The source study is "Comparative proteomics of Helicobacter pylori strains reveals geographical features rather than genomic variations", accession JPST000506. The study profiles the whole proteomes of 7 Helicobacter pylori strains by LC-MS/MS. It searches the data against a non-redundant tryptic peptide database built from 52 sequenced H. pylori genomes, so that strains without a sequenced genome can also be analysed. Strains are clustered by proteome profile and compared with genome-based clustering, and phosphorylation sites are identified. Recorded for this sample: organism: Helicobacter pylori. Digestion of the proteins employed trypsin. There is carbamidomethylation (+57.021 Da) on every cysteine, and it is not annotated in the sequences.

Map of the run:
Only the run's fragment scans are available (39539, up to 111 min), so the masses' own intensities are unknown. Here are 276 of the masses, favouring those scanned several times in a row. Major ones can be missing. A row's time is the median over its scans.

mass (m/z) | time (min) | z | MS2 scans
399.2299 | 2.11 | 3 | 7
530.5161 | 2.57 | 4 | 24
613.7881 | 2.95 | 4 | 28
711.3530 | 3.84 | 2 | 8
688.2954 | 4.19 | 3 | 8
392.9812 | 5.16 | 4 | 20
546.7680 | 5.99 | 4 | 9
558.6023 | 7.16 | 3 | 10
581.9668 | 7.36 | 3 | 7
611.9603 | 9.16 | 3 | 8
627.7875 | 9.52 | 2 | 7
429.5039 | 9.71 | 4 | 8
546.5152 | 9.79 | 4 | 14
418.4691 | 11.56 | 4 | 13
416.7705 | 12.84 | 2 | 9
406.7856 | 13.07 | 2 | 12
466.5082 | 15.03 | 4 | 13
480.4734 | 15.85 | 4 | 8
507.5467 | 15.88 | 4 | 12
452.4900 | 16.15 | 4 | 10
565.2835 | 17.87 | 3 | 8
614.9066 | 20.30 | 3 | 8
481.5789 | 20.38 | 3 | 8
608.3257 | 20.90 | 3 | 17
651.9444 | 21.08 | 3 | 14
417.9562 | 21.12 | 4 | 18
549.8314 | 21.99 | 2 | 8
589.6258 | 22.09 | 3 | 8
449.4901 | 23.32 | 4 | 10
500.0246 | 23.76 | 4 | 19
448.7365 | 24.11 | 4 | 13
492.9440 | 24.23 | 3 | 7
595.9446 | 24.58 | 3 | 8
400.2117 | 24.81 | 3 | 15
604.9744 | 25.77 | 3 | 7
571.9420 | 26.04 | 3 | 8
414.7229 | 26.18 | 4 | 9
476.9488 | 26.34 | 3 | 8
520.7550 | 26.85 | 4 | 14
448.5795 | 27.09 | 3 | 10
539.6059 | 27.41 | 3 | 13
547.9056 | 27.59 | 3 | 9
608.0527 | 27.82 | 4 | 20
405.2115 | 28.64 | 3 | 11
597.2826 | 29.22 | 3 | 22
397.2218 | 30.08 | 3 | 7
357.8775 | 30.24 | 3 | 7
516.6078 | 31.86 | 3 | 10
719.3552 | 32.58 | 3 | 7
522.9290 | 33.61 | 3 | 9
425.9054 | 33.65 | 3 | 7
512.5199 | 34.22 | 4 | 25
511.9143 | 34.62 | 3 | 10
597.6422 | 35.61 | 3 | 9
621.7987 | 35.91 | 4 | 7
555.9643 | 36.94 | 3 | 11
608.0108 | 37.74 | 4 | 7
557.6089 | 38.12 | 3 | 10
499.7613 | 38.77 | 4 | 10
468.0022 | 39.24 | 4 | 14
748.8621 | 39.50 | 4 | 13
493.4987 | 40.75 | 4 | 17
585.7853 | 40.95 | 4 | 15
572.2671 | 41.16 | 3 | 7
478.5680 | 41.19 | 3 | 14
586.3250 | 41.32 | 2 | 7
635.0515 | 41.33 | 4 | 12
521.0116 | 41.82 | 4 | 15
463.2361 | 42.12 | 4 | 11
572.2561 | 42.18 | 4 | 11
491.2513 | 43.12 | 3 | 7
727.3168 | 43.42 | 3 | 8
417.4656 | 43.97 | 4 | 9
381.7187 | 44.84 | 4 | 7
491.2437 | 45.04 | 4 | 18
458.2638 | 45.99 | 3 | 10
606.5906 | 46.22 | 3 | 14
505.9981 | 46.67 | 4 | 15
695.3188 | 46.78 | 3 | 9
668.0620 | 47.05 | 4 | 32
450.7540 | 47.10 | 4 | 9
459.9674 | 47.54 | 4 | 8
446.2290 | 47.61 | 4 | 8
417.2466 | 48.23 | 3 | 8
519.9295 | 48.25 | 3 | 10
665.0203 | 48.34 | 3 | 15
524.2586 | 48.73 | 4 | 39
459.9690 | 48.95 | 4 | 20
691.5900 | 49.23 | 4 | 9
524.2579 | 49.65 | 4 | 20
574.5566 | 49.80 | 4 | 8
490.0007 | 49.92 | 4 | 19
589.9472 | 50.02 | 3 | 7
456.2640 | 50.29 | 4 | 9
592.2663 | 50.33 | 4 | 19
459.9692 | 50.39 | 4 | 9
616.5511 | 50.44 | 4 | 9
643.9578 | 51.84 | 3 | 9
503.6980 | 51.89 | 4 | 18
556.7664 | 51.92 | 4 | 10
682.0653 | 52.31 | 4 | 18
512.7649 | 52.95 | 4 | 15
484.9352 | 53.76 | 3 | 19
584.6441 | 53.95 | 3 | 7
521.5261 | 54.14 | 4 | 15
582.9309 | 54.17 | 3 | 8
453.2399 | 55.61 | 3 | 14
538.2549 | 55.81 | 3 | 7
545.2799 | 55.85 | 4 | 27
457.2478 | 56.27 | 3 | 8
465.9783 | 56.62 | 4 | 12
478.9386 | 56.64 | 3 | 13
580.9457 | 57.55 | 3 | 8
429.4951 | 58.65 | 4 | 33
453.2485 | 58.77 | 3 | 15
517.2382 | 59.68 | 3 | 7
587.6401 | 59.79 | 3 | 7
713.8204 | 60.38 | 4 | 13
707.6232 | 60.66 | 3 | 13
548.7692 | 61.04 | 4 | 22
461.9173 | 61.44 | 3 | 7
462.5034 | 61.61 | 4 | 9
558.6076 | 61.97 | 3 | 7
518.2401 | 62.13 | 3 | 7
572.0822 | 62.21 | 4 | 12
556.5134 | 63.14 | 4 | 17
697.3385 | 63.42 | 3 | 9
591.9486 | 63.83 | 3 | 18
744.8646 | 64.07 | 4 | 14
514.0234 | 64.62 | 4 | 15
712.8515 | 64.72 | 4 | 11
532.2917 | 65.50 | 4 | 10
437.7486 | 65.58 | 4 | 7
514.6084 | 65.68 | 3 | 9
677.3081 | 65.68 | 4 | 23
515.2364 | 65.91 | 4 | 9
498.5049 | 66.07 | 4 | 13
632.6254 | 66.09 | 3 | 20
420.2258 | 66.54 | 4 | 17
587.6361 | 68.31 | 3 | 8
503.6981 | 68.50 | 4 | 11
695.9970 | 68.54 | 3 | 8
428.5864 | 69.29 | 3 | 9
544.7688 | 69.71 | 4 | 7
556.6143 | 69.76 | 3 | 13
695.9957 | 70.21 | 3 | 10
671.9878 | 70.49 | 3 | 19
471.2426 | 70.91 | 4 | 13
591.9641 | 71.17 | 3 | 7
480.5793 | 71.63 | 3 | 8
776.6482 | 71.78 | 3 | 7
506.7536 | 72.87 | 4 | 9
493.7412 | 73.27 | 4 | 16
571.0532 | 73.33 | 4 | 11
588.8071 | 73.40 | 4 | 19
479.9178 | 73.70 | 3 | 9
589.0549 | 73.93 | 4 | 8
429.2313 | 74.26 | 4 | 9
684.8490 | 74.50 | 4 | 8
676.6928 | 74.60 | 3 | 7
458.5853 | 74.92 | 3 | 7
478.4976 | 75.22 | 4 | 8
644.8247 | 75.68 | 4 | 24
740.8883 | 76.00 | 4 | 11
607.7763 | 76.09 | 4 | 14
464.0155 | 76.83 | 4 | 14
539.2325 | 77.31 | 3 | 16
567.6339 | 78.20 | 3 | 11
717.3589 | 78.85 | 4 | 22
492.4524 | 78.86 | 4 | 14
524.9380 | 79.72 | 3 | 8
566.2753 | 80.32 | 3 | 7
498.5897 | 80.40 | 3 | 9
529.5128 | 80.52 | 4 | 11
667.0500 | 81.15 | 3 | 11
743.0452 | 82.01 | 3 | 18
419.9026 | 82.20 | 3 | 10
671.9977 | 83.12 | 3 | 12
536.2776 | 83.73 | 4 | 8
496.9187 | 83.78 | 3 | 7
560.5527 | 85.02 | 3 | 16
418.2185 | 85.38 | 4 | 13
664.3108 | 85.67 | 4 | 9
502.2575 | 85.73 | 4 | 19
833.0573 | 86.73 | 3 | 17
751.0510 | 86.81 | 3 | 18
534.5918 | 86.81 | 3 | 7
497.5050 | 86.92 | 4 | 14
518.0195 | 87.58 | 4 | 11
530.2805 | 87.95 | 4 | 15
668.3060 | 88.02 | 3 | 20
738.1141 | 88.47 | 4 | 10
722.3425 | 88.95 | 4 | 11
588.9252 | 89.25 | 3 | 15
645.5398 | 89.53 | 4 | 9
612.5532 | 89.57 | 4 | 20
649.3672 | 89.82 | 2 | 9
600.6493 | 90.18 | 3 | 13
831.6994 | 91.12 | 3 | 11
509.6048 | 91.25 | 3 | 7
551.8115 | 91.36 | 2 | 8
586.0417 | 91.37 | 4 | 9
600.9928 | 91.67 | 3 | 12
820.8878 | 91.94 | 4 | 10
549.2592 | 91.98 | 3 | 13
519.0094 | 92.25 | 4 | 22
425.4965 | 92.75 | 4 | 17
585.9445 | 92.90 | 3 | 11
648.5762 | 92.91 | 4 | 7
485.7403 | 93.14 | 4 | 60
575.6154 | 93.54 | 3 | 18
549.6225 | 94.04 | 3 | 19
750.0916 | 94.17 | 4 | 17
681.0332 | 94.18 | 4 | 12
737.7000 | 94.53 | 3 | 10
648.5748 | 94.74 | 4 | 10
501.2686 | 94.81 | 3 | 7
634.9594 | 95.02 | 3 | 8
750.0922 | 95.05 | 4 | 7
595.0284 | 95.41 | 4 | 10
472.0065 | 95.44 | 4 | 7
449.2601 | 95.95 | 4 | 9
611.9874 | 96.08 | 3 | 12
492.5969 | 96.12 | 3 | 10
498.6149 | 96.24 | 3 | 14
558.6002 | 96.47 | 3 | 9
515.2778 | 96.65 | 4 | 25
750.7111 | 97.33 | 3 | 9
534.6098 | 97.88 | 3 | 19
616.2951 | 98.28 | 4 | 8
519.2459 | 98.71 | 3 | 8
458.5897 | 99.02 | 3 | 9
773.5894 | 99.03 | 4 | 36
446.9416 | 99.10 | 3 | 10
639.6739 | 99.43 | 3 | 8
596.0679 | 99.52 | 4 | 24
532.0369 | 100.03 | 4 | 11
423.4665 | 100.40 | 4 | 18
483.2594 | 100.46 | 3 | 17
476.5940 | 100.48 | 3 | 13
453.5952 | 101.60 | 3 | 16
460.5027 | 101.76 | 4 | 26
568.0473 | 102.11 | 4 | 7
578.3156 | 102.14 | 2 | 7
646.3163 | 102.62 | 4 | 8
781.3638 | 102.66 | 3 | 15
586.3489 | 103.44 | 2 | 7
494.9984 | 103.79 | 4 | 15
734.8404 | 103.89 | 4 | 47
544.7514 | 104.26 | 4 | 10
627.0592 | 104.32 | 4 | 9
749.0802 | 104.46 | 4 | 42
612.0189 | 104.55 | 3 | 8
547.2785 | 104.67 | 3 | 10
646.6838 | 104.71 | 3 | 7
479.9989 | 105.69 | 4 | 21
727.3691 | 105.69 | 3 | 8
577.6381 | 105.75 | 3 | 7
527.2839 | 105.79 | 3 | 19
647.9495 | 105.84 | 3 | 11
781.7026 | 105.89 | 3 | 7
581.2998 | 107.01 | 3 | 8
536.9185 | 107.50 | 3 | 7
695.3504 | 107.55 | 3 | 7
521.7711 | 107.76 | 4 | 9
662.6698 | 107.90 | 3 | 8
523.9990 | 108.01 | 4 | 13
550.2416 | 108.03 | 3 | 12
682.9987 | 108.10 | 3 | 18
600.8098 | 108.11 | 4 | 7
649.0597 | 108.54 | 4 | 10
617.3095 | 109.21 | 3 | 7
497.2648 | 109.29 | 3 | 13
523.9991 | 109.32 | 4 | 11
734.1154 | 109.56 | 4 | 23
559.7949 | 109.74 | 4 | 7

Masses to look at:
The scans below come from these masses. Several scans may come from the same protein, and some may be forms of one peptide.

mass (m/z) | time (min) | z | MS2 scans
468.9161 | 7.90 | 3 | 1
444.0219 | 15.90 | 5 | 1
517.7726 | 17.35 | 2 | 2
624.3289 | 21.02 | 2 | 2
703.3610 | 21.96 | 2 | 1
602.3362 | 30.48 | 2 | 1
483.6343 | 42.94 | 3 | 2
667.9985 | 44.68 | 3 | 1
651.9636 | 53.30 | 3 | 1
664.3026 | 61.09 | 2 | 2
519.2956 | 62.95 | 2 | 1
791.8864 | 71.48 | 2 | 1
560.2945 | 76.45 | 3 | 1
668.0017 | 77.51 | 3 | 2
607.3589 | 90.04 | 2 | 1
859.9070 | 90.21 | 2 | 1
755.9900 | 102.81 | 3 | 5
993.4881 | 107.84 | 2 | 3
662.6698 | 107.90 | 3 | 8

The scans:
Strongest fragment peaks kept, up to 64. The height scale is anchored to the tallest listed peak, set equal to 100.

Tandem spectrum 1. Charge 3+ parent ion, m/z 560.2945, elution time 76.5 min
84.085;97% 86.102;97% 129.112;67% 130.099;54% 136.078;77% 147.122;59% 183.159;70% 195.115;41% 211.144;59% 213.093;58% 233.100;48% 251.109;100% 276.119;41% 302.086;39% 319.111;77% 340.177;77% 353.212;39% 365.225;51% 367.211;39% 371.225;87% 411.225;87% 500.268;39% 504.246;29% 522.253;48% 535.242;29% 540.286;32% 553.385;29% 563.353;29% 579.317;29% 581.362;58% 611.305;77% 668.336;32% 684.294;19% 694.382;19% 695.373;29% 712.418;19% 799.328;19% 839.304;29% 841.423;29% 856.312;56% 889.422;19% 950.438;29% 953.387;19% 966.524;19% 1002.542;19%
What each peak is: 411.225 y7^2+ | 579.317 b10^2+ | 841.423 b7-17 | 1002.542 y9-18
Suggested sequence: ECLKKAQALDFVEK
P(correct): 60%
Close rivals: AFLPYSKFLKWDY at M+1, probability 5%

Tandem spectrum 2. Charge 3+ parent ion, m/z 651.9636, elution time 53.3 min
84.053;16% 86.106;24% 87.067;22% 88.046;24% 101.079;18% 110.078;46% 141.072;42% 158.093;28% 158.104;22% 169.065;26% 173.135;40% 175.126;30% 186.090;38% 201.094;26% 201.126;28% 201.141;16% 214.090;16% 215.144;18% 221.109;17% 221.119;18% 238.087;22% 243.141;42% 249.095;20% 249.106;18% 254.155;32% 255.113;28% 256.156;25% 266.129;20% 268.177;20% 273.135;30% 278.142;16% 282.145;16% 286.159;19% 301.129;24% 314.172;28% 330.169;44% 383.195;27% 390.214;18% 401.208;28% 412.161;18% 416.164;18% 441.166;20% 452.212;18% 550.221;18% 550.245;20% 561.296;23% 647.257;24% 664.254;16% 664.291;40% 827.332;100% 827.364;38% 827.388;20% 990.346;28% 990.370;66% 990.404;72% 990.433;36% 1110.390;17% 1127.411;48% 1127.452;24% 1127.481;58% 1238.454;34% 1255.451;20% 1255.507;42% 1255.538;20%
What each peak is: 158.093 a2 | 169.065 b2-17 | 186.090 b2 | 255.113 b3-18 | 286.159 y2-17 | 314.172 int. LEA | 330.169 int. SLE | 390.214 y3 | 401.208 int. ASLE | 550.245 y4 | 647.257 y5-17 | 664.291 y5 | 827.364 y6 | 990.433 y7 | 1127.481 y8 | 1255.538 y9
Suggested sequence: NASLEAIQHYYNCSQR
P(correct): 99%

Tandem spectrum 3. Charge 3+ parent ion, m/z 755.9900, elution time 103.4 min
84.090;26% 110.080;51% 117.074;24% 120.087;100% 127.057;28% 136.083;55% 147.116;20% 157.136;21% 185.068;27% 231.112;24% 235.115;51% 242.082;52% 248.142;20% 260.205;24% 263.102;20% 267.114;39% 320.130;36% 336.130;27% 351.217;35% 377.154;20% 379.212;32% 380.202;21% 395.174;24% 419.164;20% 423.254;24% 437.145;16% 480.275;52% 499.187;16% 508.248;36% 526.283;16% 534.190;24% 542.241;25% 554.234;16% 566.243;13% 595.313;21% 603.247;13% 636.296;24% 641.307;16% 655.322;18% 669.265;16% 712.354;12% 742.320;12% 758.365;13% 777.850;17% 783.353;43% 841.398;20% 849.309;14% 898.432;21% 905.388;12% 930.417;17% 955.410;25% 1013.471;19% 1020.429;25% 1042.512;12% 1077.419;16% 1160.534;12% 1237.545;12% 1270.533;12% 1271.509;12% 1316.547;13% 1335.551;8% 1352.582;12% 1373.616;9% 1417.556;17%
What each peak is: 147.116 y1 | 242.082 b3-18 | 260.205 y2 | 423.254 y3 | 480.275 y4 | 595.313 y5 | 758.365 y6 | 841.398 y7-64 | 905.388 y7 | 930.417 y16^2+ | 1020.429 y8 | 1077.419 y9 | 1160.534 y10-64 | 1335.551 y11-17 | 1352.582 y11
Suggested sequence: GSDFGALHEQFGDM[+15.9949]YDGYIK
P(correct): 99%

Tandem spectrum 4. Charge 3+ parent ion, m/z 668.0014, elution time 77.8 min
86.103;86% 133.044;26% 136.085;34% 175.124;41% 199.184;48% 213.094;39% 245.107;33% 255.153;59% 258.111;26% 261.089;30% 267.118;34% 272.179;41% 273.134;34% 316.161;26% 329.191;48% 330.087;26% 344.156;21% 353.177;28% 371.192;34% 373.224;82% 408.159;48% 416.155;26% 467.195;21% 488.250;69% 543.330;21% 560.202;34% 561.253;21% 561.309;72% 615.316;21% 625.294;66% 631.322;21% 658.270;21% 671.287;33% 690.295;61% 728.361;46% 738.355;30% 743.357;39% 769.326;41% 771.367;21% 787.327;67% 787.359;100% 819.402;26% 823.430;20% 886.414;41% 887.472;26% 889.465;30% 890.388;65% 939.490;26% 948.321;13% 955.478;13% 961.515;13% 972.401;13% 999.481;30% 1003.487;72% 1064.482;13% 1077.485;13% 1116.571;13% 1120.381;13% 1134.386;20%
What each peak is: 175.124 y1 | 255.153 y2-17 | 272.179 y2 | 373.224 y3 | 488.250 y4 | 671.287 b6-17 | 690.295 y6 | 769.326 y7-18 | 787.359 y7 | 819.402 b7 | 886.414 y8 | 890.388 b8 | 939.490 b9-64 | 999.481 y9 | 1003.487 b9 | 1116.571 b10
Suggested sequence: M[+15.9949]KPLSDMALIVPSDDTPR
P(correct): 50%
Close rivals: MKPLSDM[+15.9949]ALIVPSDDTPR, probability 50%

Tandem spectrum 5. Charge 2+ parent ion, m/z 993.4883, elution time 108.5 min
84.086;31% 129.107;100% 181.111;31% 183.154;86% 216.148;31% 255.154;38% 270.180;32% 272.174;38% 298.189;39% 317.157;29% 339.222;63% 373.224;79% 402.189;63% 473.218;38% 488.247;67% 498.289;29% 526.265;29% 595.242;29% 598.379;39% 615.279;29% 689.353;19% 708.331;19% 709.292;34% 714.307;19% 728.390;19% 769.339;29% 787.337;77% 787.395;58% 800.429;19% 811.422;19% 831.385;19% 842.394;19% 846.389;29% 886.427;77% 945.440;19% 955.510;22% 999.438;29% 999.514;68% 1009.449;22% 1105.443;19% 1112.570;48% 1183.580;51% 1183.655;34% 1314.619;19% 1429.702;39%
What each peak is: 255.154 y2-17 | 272.174 y2 | 373.224 y3 | 488.247 y4 | 615.279 int. PLSDMA | 769.339 y7-18 | 787.337 y7 | 886.427 y8 | 999.514 y9 | 1112.570 y10 | 1183.655 y11 | 1429.702 y13
Suggested sequence: MKPLSDMALIVPSDDTPR
P(correct): 99%

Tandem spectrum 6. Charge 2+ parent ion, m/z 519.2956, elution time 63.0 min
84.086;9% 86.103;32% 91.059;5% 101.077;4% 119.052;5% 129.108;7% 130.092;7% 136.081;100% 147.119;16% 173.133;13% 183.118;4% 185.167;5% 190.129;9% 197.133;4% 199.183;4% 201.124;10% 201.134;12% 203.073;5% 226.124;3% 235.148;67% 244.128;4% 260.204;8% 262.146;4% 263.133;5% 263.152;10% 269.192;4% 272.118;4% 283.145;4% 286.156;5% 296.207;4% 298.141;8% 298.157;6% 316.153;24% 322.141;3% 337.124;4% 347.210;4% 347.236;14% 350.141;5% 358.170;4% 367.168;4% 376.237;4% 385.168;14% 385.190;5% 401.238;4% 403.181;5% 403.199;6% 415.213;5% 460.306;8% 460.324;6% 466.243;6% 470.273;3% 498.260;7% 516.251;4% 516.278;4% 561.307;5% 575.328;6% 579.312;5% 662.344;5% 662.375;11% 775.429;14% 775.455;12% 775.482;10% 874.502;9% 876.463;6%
What each peak is: 136.081 a1 | 235.148 a2 | 260.204 y2 | 263.133 b2 | 298.141 int. LSD-18 | 316.153 int. LSD | 347.236 y3 | 376.237 b3 | 403.181 int. SDIS | 415.213 int. VLSD | 460.306 y4 | 575.328 y5 | 662.375 y6 | 775.455 y7 | 874.502 y8
Suggested sequence: YVLSDISLK
P(correct): 99%

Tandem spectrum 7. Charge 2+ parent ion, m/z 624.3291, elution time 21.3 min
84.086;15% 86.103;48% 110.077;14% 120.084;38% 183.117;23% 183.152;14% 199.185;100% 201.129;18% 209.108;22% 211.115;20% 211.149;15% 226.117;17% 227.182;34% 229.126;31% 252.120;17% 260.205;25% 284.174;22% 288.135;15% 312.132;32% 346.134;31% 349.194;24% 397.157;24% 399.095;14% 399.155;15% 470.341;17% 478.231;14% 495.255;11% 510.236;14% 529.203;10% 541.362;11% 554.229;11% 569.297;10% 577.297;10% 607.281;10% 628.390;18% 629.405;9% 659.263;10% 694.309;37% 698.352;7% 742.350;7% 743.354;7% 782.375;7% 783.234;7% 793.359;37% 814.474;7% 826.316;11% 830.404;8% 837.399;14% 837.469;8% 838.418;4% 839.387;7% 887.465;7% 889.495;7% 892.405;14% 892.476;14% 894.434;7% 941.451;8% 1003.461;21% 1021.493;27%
What each peak is: 199.185 a2 | 227.182 b2 | 349.194 y3 | 478.231 y4 | 607.281 y5 | 694.309 y6 | 793.359 y7 | 892.476 y8 | 1003.461 y9-18 | 1021.493 y9
Suggested sequence: LIEVVSEEAMK
P(correct): 99%

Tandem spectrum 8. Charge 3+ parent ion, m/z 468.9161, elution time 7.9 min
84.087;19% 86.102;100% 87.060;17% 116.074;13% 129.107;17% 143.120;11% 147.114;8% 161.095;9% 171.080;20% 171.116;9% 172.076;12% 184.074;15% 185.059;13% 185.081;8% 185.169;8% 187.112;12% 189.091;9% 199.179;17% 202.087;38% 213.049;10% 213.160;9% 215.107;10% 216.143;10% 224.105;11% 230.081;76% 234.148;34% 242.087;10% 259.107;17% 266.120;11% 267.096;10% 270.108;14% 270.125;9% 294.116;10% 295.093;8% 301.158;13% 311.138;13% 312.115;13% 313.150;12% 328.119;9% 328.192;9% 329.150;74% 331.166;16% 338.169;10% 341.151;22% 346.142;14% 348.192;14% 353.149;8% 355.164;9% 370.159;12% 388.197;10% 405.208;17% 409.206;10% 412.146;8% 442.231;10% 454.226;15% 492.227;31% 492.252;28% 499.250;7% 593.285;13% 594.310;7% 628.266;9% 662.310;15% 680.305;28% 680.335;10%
What each peak is: 147.114 y1 | 202.087 a2 | 213.049 b2-17 | 216.143 y2-18 | 230.081 b2 | 234.148 y2 | 259.107 int. SGN | 301.158 a3 | 311.138 b3-18 | 312.115 b3-17 | 328.192 int. DVL | 329.150 b3 | 331.166 y3-17 | 346.142 int. SGNS | 348.192 y3 | 388.197 y4-17 | 405.208 y4 | 442.231 b4 | 492.252 y5 | 593.285 y6 | 594.310 b6-18 | 662.310 y7-18 | 680.335 y7
Suggested sequence: NDVLIGISTSGNSK
P(correct): 99%

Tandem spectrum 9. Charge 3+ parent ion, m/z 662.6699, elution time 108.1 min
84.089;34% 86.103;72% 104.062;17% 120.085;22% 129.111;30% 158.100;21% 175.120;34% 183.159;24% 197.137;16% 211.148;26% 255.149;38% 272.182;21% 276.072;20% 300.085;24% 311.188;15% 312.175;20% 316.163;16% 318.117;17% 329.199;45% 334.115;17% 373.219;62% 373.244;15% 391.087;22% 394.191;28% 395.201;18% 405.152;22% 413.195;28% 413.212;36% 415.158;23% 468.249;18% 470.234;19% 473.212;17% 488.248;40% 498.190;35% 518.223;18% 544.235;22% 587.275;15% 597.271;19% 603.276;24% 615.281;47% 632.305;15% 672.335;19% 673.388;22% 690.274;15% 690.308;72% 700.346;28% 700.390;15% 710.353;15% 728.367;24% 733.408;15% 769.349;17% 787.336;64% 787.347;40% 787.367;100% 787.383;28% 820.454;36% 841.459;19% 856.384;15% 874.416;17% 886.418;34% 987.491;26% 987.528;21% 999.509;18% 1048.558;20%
The same neutral mass as scan 5, at another charge and at about the same time. Shared peaks include scan 5's y2, y3, y4, y8 and y9.
What each peak is: 129.111 imm R | 175.120 y1 | 255.149 y2-17 | 272.182 y2 | 318.117 int. DMA | 329.199 a3 | 373.219 y3 | 394.191 y7^2+ | 405.152 int. SDMA | 470.234 y4-18 | 488.248 y4 | 603.276 y5 | 615.281 int. PLSDMA | 672.335 b6 | 690.308 y6 | 769.349 y7-18 | 787.367 y7 | 856.384 b8-18 | 874.416 b8 | 886.418 y8 | 987.491 b9 | 999.509 y9
Suggested sequence: MKPLSDMALIVPSDDTPR
P(correct): 99%

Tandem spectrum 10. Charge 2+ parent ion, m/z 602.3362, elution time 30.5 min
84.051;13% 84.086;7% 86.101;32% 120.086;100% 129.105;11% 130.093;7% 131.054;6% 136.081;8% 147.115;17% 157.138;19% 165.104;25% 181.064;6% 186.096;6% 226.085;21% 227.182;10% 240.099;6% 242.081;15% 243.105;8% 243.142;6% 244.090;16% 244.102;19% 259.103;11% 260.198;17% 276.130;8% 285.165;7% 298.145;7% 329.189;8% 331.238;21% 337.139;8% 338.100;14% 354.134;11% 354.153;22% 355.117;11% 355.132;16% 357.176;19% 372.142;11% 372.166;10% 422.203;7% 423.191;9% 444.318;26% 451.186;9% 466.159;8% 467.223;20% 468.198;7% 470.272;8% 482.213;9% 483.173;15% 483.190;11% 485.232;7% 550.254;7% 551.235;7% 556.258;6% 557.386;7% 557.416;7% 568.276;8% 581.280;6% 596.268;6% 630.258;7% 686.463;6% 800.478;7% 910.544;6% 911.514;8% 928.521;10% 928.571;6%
What each peak is: 120.086 a1 | 129.105 y1-18 | 130.093 y1-17 | 147.115 y1 | 259.103 b2-17 | 260.198 y2 | 276.130 b2 | 331.238 y3 | 444.318 y4 | 557.416 y5 | 630.258 b5-17 | 686.463 y6 | 800.478 y7 | 910.544 y8-18 | 911.514 y8-17 | 928.571 y8
Suggested sequence: FQQNEIIALK
P(correct): 99%

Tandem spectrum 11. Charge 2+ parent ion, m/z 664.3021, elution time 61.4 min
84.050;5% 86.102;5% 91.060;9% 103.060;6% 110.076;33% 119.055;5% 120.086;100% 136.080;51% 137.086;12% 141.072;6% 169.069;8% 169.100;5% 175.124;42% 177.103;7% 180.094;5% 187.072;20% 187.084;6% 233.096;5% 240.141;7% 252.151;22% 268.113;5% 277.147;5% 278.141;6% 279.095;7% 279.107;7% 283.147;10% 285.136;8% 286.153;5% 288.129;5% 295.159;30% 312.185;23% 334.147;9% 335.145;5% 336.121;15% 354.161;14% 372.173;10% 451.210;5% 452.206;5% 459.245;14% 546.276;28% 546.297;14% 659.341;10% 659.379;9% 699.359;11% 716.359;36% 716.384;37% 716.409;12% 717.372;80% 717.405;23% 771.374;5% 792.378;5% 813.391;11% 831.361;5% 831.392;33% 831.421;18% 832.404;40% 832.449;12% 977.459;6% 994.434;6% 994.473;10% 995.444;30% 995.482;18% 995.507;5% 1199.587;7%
What each peak is: 175.124 y1 | 187.072 b2 | 295.159 y2-17 | 312.185 y2 | 334.147 b3 | 335.145 b3 isotope | 336.121 int. YDG | 354.161 int. SFH-18 | 372.173 int. SFH | 459.245 y3 | 546.276 y4 | 659.379 y5 | 699.359 y6-17 | 716.384 y6 | 813.391 y7-18 | 831.421 y7 | 977.459 y8-17 | 994.473 y8
Suggested sequence: EGFYDGLSFHR
P(correct): 99%

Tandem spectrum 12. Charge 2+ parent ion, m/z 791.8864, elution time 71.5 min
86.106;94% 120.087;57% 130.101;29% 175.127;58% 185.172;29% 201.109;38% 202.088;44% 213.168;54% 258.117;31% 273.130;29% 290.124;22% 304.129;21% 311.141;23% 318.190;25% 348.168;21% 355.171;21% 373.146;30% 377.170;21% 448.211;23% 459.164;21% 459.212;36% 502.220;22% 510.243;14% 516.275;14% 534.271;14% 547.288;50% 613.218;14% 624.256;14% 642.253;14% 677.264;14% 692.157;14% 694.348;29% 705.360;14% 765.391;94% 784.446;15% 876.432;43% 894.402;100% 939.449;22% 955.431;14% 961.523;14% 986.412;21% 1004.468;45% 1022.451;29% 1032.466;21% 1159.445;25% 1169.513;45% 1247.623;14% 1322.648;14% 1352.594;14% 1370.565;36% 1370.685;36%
What each peak is: 213.168 b2 | 377.170 y3 | 448.211 y4 | 547.288 y5 | 694.348 y6 | 765.391 y7 | 876.432 y8-18 | 894.402 y8 | 1004.468 y9-18 | 1022.451 y9 | 1169.513 y10 | 1352.594 y12-18 | 1370.685 y12
Suggested sequence: IVSNFQEAFVASDR
P(correct): 99%

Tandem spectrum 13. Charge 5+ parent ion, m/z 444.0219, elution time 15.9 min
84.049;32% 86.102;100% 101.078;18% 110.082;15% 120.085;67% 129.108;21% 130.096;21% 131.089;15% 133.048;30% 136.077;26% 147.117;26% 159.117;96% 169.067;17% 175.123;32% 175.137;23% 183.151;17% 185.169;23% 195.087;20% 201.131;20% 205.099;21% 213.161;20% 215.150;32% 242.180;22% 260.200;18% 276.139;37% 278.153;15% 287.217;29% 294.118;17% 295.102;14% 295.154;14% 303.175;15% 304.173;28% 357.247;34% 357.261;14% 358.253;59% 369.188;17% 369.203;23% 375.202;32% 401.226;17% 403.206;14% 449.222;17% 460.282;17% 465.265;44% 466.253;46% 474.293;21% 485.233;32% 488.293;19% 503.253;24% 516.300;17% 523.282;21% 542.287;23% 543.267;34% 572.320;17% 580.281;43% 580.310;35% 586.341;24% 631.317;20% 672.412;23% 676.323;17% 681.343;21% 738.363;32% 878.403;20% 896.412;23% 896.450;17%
What each peak is: 136.077 imm Y | 175.123 y1 | 185.169 a2 | 213.161 b2 | 276.139 int. AGF | 295.154 y2-17 | 304.173 int. GFV | 369.203 y3 | 375.202 int. AGFV | 449.222 y4-17 | 466.253 y4 | 488.293 b5 | 523.282 y5 | 580.281 y6 | 681.343 y7 | 738.363 y8 | 878.403 y10-18 | 896.450 y10
Suggested sequence: VIAGFVAQGGCPYGTGTGGPGHR
P(correct): 90%

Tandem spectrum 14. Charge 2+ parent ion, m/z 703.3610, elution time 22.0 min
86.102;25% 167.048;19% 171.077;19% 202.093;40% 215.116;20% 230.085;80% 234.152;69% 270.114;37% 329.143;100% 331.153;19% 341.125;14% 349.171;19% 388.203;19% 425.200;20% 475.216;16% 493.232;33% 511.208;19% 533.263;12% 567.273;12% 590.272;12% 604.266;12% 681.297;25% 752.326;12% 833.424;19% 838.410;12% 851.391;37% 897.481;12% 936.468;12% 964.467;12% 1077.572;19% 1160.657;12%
Against scan 8, the neutral mass is about 0.98 Da heavier. The peaks in common include scan 8's b2, b3 and y2. Moved by the same mass: scan 8's y3 to 349.171, y5 to 493.232.
What each peak is: 230.085 b2 | 234.152 y2 | 329.143 b3 | 331.153 y3-18 | 349.171 y3 | 425.200 b4-17 | 475.216 y5-18 | 493.232 y5 | 681.297 y7 | 833.424 y9-18 | 851.391 y9 | 964.467 y10 | 1077.572 y11
Suggested sequence: NDVLIGISTSGN[+0.9840]SK
P(correct): 98%

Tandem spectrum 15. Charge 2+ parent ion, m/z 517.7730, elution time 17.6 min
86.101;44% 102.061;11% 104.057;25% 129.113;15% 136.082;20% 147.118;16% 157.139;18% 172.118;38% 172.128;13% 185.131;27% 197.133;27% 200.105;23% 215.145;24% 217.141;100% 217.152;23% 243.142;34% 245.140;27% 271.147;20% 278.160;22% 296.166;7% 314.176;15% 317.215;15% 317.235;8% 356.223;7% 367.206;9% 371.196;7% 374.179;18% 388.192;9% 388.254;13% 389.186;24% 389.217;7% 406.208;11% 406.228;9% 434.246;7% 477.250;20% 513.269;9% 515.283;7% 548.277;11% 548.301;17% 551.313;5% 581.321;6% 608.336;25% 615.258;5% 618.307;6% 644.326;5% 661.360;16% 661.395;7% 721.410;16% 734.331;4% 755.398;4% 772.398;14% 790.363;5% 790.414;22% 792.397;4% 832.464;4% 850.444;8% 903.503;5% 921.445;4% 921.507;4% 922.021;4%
What each peak is: 147.118 y1 | 217.141 a2 | 245.140 b2 | 278.160 y2 | 356.223 int. LEL | 374.179 b3 | 389.186 y3-17 | 406.208 y3 | 477.250 y4 | 548.277 y5 | 644.326 y6-17 | 661.360 y6 | 772.398 y7-18 | 790.414 y7 | 903.503 y8
Suggested sequence: MLELAAQMK
P(correct): 99%
Likely interfering peptide: IAELGYAGLK/2 at m/z 517.80, with 185.131 b2 | 314.176 b3 | 317.215 y3 | 388.254 y4 | 608.336 y6 | 921.507 y9

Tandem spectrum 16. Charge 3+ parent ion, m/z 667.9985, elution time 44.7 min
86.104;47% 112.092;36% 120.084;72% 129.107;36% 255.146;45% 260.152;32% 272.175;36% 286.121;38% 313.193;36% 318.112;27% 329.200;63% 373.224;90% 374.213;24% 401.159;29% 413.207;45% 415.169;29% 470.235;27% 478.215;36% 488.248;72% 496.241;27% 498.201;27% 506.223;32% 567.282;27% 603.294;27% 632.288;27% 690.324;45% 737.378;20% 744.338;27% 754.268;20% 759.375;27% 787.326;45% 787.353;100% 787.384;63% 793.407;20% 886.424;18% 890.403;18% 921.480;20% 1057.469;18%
Relative to scan 9, the neutral mass is about 15.99 Da heavier. Shared peaks include scan 9's y2, y3, y4, y6, y7 and y8. Moved by the same mass: that scan's b8 to 890.403.
What each peak is: 255.146 y2-17 | 260.152 b2 | 272.175 y2 | 329.200 a3 | 373.224 y3 | 413.207 int. PLSD | 470.235 y4-18 | 488.248 y4 | 603.294 y5 | 690.324 y6 | 787.353 y7 | 886.424 y8 | 890.403 b8
Suggested sequence: MKPLSDM[+15.9949]ALIVPSDDTPR
P(correct): 70%
Close rivals: M[+15.9949]KPLSDMALIVPSDDTPR, probability 30%

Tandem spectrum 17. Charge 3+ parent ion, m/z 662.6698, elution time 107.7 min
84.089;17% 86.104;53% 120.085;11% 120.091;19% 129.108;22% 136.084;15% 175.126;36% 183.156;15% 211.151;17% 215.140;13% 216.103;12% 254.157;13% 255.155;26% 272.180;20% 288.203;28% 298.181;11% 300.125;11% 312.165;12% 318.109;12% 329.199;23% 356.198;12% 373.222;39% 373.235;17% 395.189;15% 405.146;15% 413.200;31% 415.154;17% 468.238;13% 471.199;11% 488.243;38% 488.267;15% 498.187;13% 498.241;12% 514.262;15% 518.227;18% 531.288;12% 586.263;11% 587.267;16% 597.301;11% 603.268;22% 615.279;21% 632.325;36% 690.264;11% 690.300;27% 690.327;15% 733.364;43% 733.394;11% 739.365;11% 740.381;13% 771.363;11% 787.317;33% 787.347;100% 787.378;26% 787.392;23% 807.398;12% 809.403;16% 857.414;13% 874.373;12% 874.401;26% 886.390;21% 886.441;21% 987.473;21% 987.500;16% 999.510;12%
The same precursor as scan 9 and at about the same time. Shared peaks include that scan's b8, b9, y2, y3, y4, y5, y6 and y9.
What each peak is: 254.157 y2-18 | 272.180 y2 | 298.181 int. PLS | 318.109 int. DMA | 329.199 a3 | 356.198 y3-17 | 373.222 y3 | 405.146 int. SDMA | 413.200 int. PLSD | 488.243 y4 | 586.263 y5-17 | 603.268 y5 | 615.279 int. PLSDMA | 690.300 y6 | 787.347 y7 | 807.398 b15^2+ | 857.414 b8-17 | 874.401 b8 | 886.441 y8 | 987.500 b9 | 999.510 y9
Suggested sequence: MKPLSDMALIVPSDDTPR
P(correct): 99%

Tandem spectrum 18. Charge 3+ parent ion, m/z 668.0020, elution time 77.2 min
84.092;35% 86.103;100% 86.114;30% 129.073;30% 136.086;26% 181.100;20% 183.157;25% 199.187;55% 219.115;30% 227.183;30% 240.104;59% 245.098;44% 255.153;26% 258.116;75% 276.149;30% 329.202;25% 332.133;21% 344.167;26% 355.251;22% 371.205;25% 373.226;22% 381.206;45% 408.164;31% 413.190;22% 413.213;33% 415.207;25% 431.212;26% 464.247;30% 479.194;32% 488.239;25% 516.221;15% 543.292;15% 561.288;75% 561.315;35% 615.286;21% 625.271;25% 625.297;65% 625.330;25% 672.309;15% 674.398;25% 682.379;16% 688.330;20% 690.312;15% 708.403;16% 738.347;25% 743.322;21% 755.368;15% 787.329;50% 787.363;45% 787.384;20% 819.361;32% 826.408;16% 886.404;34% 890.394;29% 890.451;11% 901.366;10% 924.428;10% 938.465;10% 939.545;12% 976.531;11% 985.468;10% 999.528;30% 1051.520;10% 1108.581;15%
Relative to scan 9, this peptide measures about 16.00 Da heavier. Recurring here: that scan's y3, y4, y6, y7, y8 and y9. Shifted by that mass: that scan's b6 to 688.330, b8 to 890.394.
What each peak is: 255.153 y2-17 | 373.226 y3 | 488.239 y4 | 672.309 y6-18 | 688.330 b6 | 690.312 y6 | 755.368 b7-64 | 787.363 y7 | 819.361 b7 | 826.408 b8-64 | 886.404 y8 | 890.394 b8 | 985.468 b9-18 | 999.528 y9
Suggested sequence: M[+15.9949]KPLSDMALIVPSDDTPR
P(correct): 85%
Close rivals: MKPLSDM[+15.9949]ALIVPSDDTPR, probability 15%

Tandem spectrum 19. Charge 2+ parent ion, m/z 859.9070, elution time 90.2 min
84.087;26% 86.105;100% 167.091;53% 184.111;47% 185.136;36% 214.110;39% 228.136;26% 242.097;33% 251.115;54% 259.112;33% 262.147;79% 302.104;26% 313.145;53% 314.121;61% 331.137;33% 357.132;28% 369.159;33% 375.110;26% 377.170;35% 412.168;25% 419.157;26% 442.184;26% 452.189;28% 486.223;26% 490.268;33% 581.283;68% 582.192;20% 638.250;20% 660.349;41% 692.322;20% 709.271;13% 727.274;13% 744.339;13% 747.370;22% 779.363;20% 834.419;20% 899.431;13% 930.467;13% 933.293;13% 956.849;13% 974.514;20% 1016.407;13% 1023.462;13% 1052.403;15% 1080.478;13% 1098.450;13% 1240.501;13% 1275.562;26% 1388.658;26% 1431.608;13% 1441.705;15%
What each peak is: 242.097 b2-18 | 262.147 y2 | 313.145 b3-18 | 314.121 b3-17 | 331.137 b3 | 377.170 y3 | 490.268 y4 | 660.349 y6 | 727.274 b7-18 | 747.370 y7 | 974.514 y9 | 1098.450 b11-18 | 1275.562 y12 | 1388.658 y13 | 1441.705 y14-18
Suggested sequence: QMAIDADLNSGLIDDK
P(correct): 99%

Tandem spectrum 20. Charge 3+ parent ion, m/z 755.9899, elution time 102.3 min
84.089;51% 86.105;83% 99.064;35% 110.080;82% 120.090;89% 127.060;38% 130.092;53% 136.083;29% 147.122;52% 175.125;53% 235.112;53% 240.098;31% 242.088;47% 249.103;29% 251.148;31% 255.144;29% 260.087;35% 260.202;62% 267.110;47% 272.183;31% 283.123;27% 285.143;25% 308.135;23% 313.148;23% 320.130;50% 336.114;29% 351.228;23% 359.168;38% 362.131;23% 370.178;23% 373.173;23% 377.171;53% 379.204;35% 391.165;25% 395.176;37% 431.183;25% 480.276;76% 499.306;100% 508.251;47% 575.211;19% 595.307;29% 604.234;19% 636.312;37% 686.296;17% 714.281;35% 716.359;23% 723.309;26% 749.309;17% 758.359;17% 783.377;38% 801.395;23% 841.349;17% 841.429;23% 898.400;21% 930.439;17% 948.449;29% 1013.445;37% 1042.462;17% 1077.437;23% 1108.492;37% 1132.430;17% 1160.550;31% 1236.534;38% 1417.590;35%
The same precursor as scan 3. Shared peaks include scan 3's y2, y4, y5, y6 and y9.
What each peak is: 260.087 b3 | 260.202 y2 | 480.276 y4 | 595.307 y5 | 604.234 y10-17^2+ | 758.359 y6 | 930.439 y16^2+ | 1013.445 y9-64 | 1042.462 b10 | 1077.437 y9
Suggested sequence: GSDFGALHEQFGDM[+15.9949]YDGYIK
P(correct): 90%

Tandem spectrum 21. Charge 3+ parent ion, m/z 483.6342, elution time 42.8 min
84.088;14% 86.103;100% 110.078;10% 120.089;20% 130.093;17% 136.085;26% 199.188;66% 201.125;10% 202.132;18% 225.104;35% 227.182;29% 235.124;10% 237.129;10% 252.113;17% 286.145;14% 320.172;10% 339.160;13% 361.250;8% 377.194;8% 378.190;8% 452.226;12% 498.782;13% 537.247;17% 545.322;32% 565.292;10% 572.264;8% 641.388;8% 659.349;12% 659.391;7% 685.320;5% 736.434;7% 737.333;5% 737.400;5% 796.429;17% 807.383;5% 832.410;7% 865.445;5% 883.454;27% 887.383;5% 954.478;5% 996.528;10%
What each peak is: 199.188 a2 | 227.182 b2 | 286.145 int. PST | 361.250 y3 | 452.226 int. ISHN | 498.782 y9^2+ | 545.322 y5 | 659.391 y6 | 796.429 y7 | 865.445 y8-18 | 883.454 y8 | 996.528 y9
Suggested sequence: LIILISHNPSTLK
P(correct): 99%

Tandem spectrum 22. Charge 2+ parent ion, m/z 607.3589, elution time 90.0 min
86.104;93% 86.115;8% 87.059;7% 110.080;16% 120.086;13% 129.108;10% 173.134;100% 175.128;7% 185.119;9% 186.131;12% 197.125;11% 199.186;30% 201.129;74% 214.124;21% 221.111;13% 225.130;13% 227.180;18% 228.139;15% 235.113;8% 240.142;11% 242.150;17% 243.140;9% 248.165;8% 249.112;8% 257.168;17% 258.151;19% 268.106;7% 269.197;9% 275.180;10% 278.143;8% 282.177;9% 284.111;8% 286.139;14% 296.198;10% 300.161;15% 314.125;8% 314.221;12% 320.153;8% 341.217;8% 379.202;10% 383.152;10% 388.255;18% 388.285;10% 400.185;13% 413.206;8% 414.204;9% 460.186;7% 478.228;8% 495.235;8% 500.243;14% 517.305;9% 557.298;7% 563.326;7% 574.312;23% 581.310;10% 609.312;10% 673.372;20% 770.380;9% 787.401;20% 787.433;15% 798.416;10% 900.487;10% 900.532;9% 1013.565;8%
What each peak is: 173.134 a2 | 201.129 b2 | 258.151 y2-17 | 275.180 y2 | 286.139 int. VGE | 296.198 b3-18 | 300.161 int. GEL | 341.217 int. LLN | 388.255 y3 | 400.185 int. NVGE | 517.305 y4 | 557.298 y5-17 | 574.312 y5 | 673.372 y6 | 770.380 y7-17 | 787.433 y7 | 900.532 y8 | 1013.565 y9
Suggested sequence: SLLLNVGELQK
P(correct): 98%

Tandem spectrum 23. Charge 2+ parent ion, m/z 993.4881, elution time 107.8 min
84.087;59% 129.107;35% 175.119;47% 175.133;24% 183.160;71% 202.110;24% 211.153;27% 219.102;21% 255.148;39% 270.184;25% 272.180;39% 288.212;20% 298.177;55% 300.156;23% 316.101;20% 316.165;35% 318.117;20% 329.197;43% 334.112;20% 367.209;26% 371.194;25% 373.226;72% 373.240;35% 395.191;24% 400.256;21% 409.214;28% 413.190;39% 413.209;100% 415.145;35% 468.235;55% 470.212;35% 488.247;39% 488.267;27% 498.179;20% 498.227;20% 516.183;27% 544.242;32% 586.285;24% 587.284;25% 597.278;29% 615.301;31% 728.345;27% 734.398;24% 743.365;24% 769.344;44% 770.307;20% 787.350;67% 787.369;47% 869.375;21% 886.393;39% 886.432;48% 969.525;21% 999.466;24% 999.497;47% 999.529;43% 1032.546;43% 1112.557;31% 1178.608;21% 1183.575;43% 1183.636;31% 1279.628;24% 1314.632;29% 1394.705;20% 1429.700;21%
The same precursor as scan 5. The peaks in common include scan 5's y3, y4, y7, y8, y9, y10, y11 and y13.
What each peak is: 175.119 y1 | 255.148 y2-17 | 272.180 y2 | 298.177 int. PLS | 316.101 int. SDM-18 | 316.165 int. MAL | 318.117 int. DMA | 329.197 a3 | 334.112 int. SDM | 373.226 y3 | 413.209 int. PLSD | 415.145 int. PSDD | 488.247 y4 | 544.242 int. PLSDM | 769.344 y7-18 | 770.307 y7-17 | 787.350 y7 | 869.375 y8-17 | 886.432 y8 | 969.525 b9-18 | 999.497 y9 | 1112.557 y10 | 1183.636 y11 | 1279.628 b12-17 | 1314.632 y12 | 1429.700 y13
Suggested sequence: MKPLSDMALIVPSDDTPR
P(correct): 99%

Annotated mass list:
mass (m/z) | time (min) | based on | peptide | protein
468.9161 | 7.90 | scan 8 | NDVLIGISTSGNSK | gmhA
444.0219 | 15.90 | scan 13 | VIAGFVAQGGCPYGTGTGGPGHR | Peptidyl-prolyl cis-trans isomerase (A0A221J901)
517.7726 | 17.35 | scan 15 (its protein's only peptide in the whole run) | MLELAAQMK | hopZ (rests on one peptide)
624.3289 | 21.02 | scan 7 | LIEVVSEEAMK | flhA
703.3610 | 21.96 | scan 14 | NDVLIGISTSGN[+0.9840]SK | gmhA
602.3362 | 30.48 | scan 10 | FQQNEIIALK | ABC transporter ATP-binding protein (A0A7K1NYM7)
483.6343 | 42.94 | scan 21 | LIILISHNPSTLK | ABC transporter ATP-binding protein (A0A7K1NYM7)
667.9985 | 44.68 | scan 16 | MKPLSDM[+15.9949]ALIVPSDDTPR (site uncertain) | gmhA
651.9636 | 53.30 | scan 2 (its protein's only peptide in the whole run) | NASLEAIQHYYNCSQR | Pyridoxal phosphate homeostasis protein (A0ABD4B6U1) (rests on one peptide)
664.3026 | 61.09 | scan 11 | EGFYDGLSFHR | Peptidyl-prolyl cis-trans isomerase (A0A221J901)
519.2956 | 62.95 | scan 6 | YVLSDISLK | ABC transporter ATP-binding protein (A0A7K1NYM7)
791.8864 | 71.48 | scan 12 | IVSNFQEAFVASDR | ABC transporter ATP-binding protein (A0A7K1NYM7)
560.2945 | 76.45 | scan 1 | ECLKKAQALDFVEK (uncertain) | ABC transporter ATP-binding protein (A0A7K1NYM7), if the peptide is right
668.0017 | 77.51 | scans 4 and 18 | M[+15.9949]KPLSDMALIVPSDDTPR (site uncertain) | gmhA
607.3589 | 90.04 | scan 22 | SLLLNVGELQK | flhA
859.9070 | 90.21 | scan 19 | QMAIDADLNSGLIDDK | flhA
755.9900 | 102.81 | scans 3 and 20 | GSDFGALHEQFGDM[+15.9949]YDGYIK | Sodium:calcium antiporter (A0AB74KNT2)
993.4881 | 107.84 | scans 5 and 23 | MKPLSDMALIVPSDDTPR | gmhA
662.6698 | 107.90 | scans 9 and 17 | MKPLSDMALIVPSDDTPR | gmhA

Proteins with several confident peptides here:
- Scans 4, 5, 8, 9, 14, 16, 17, 18 and 23: 2 peptides of Phosphoheptose isomerase (gmhA, A0AAW9KP75). These scans cover residues 111-124 and 151-168 of its 192 residues.
- Scans 6, 10, 12 and 21: 4 peptides of ABC transporter ATP-binding protein (F7218_01310, A0A7K1NYM7). These scans cover residues 296-309, 351-369 and 523-535 of its 551 residues. Scan 1 may belong here too.
- Scans 7, 19 and 22: 3 peptides of Flagellar biosynthesis protein FlhA (flhA, O06758). These scans cover residues 168-183 and 656-677 of its 733 residues.
- Scans 11 and 13: 2 peptides of Peptidyl-prolyl cis-trans isomerase (F7218_03255, A0A221J901). These scans cover residues 52-85 of its 163 residues.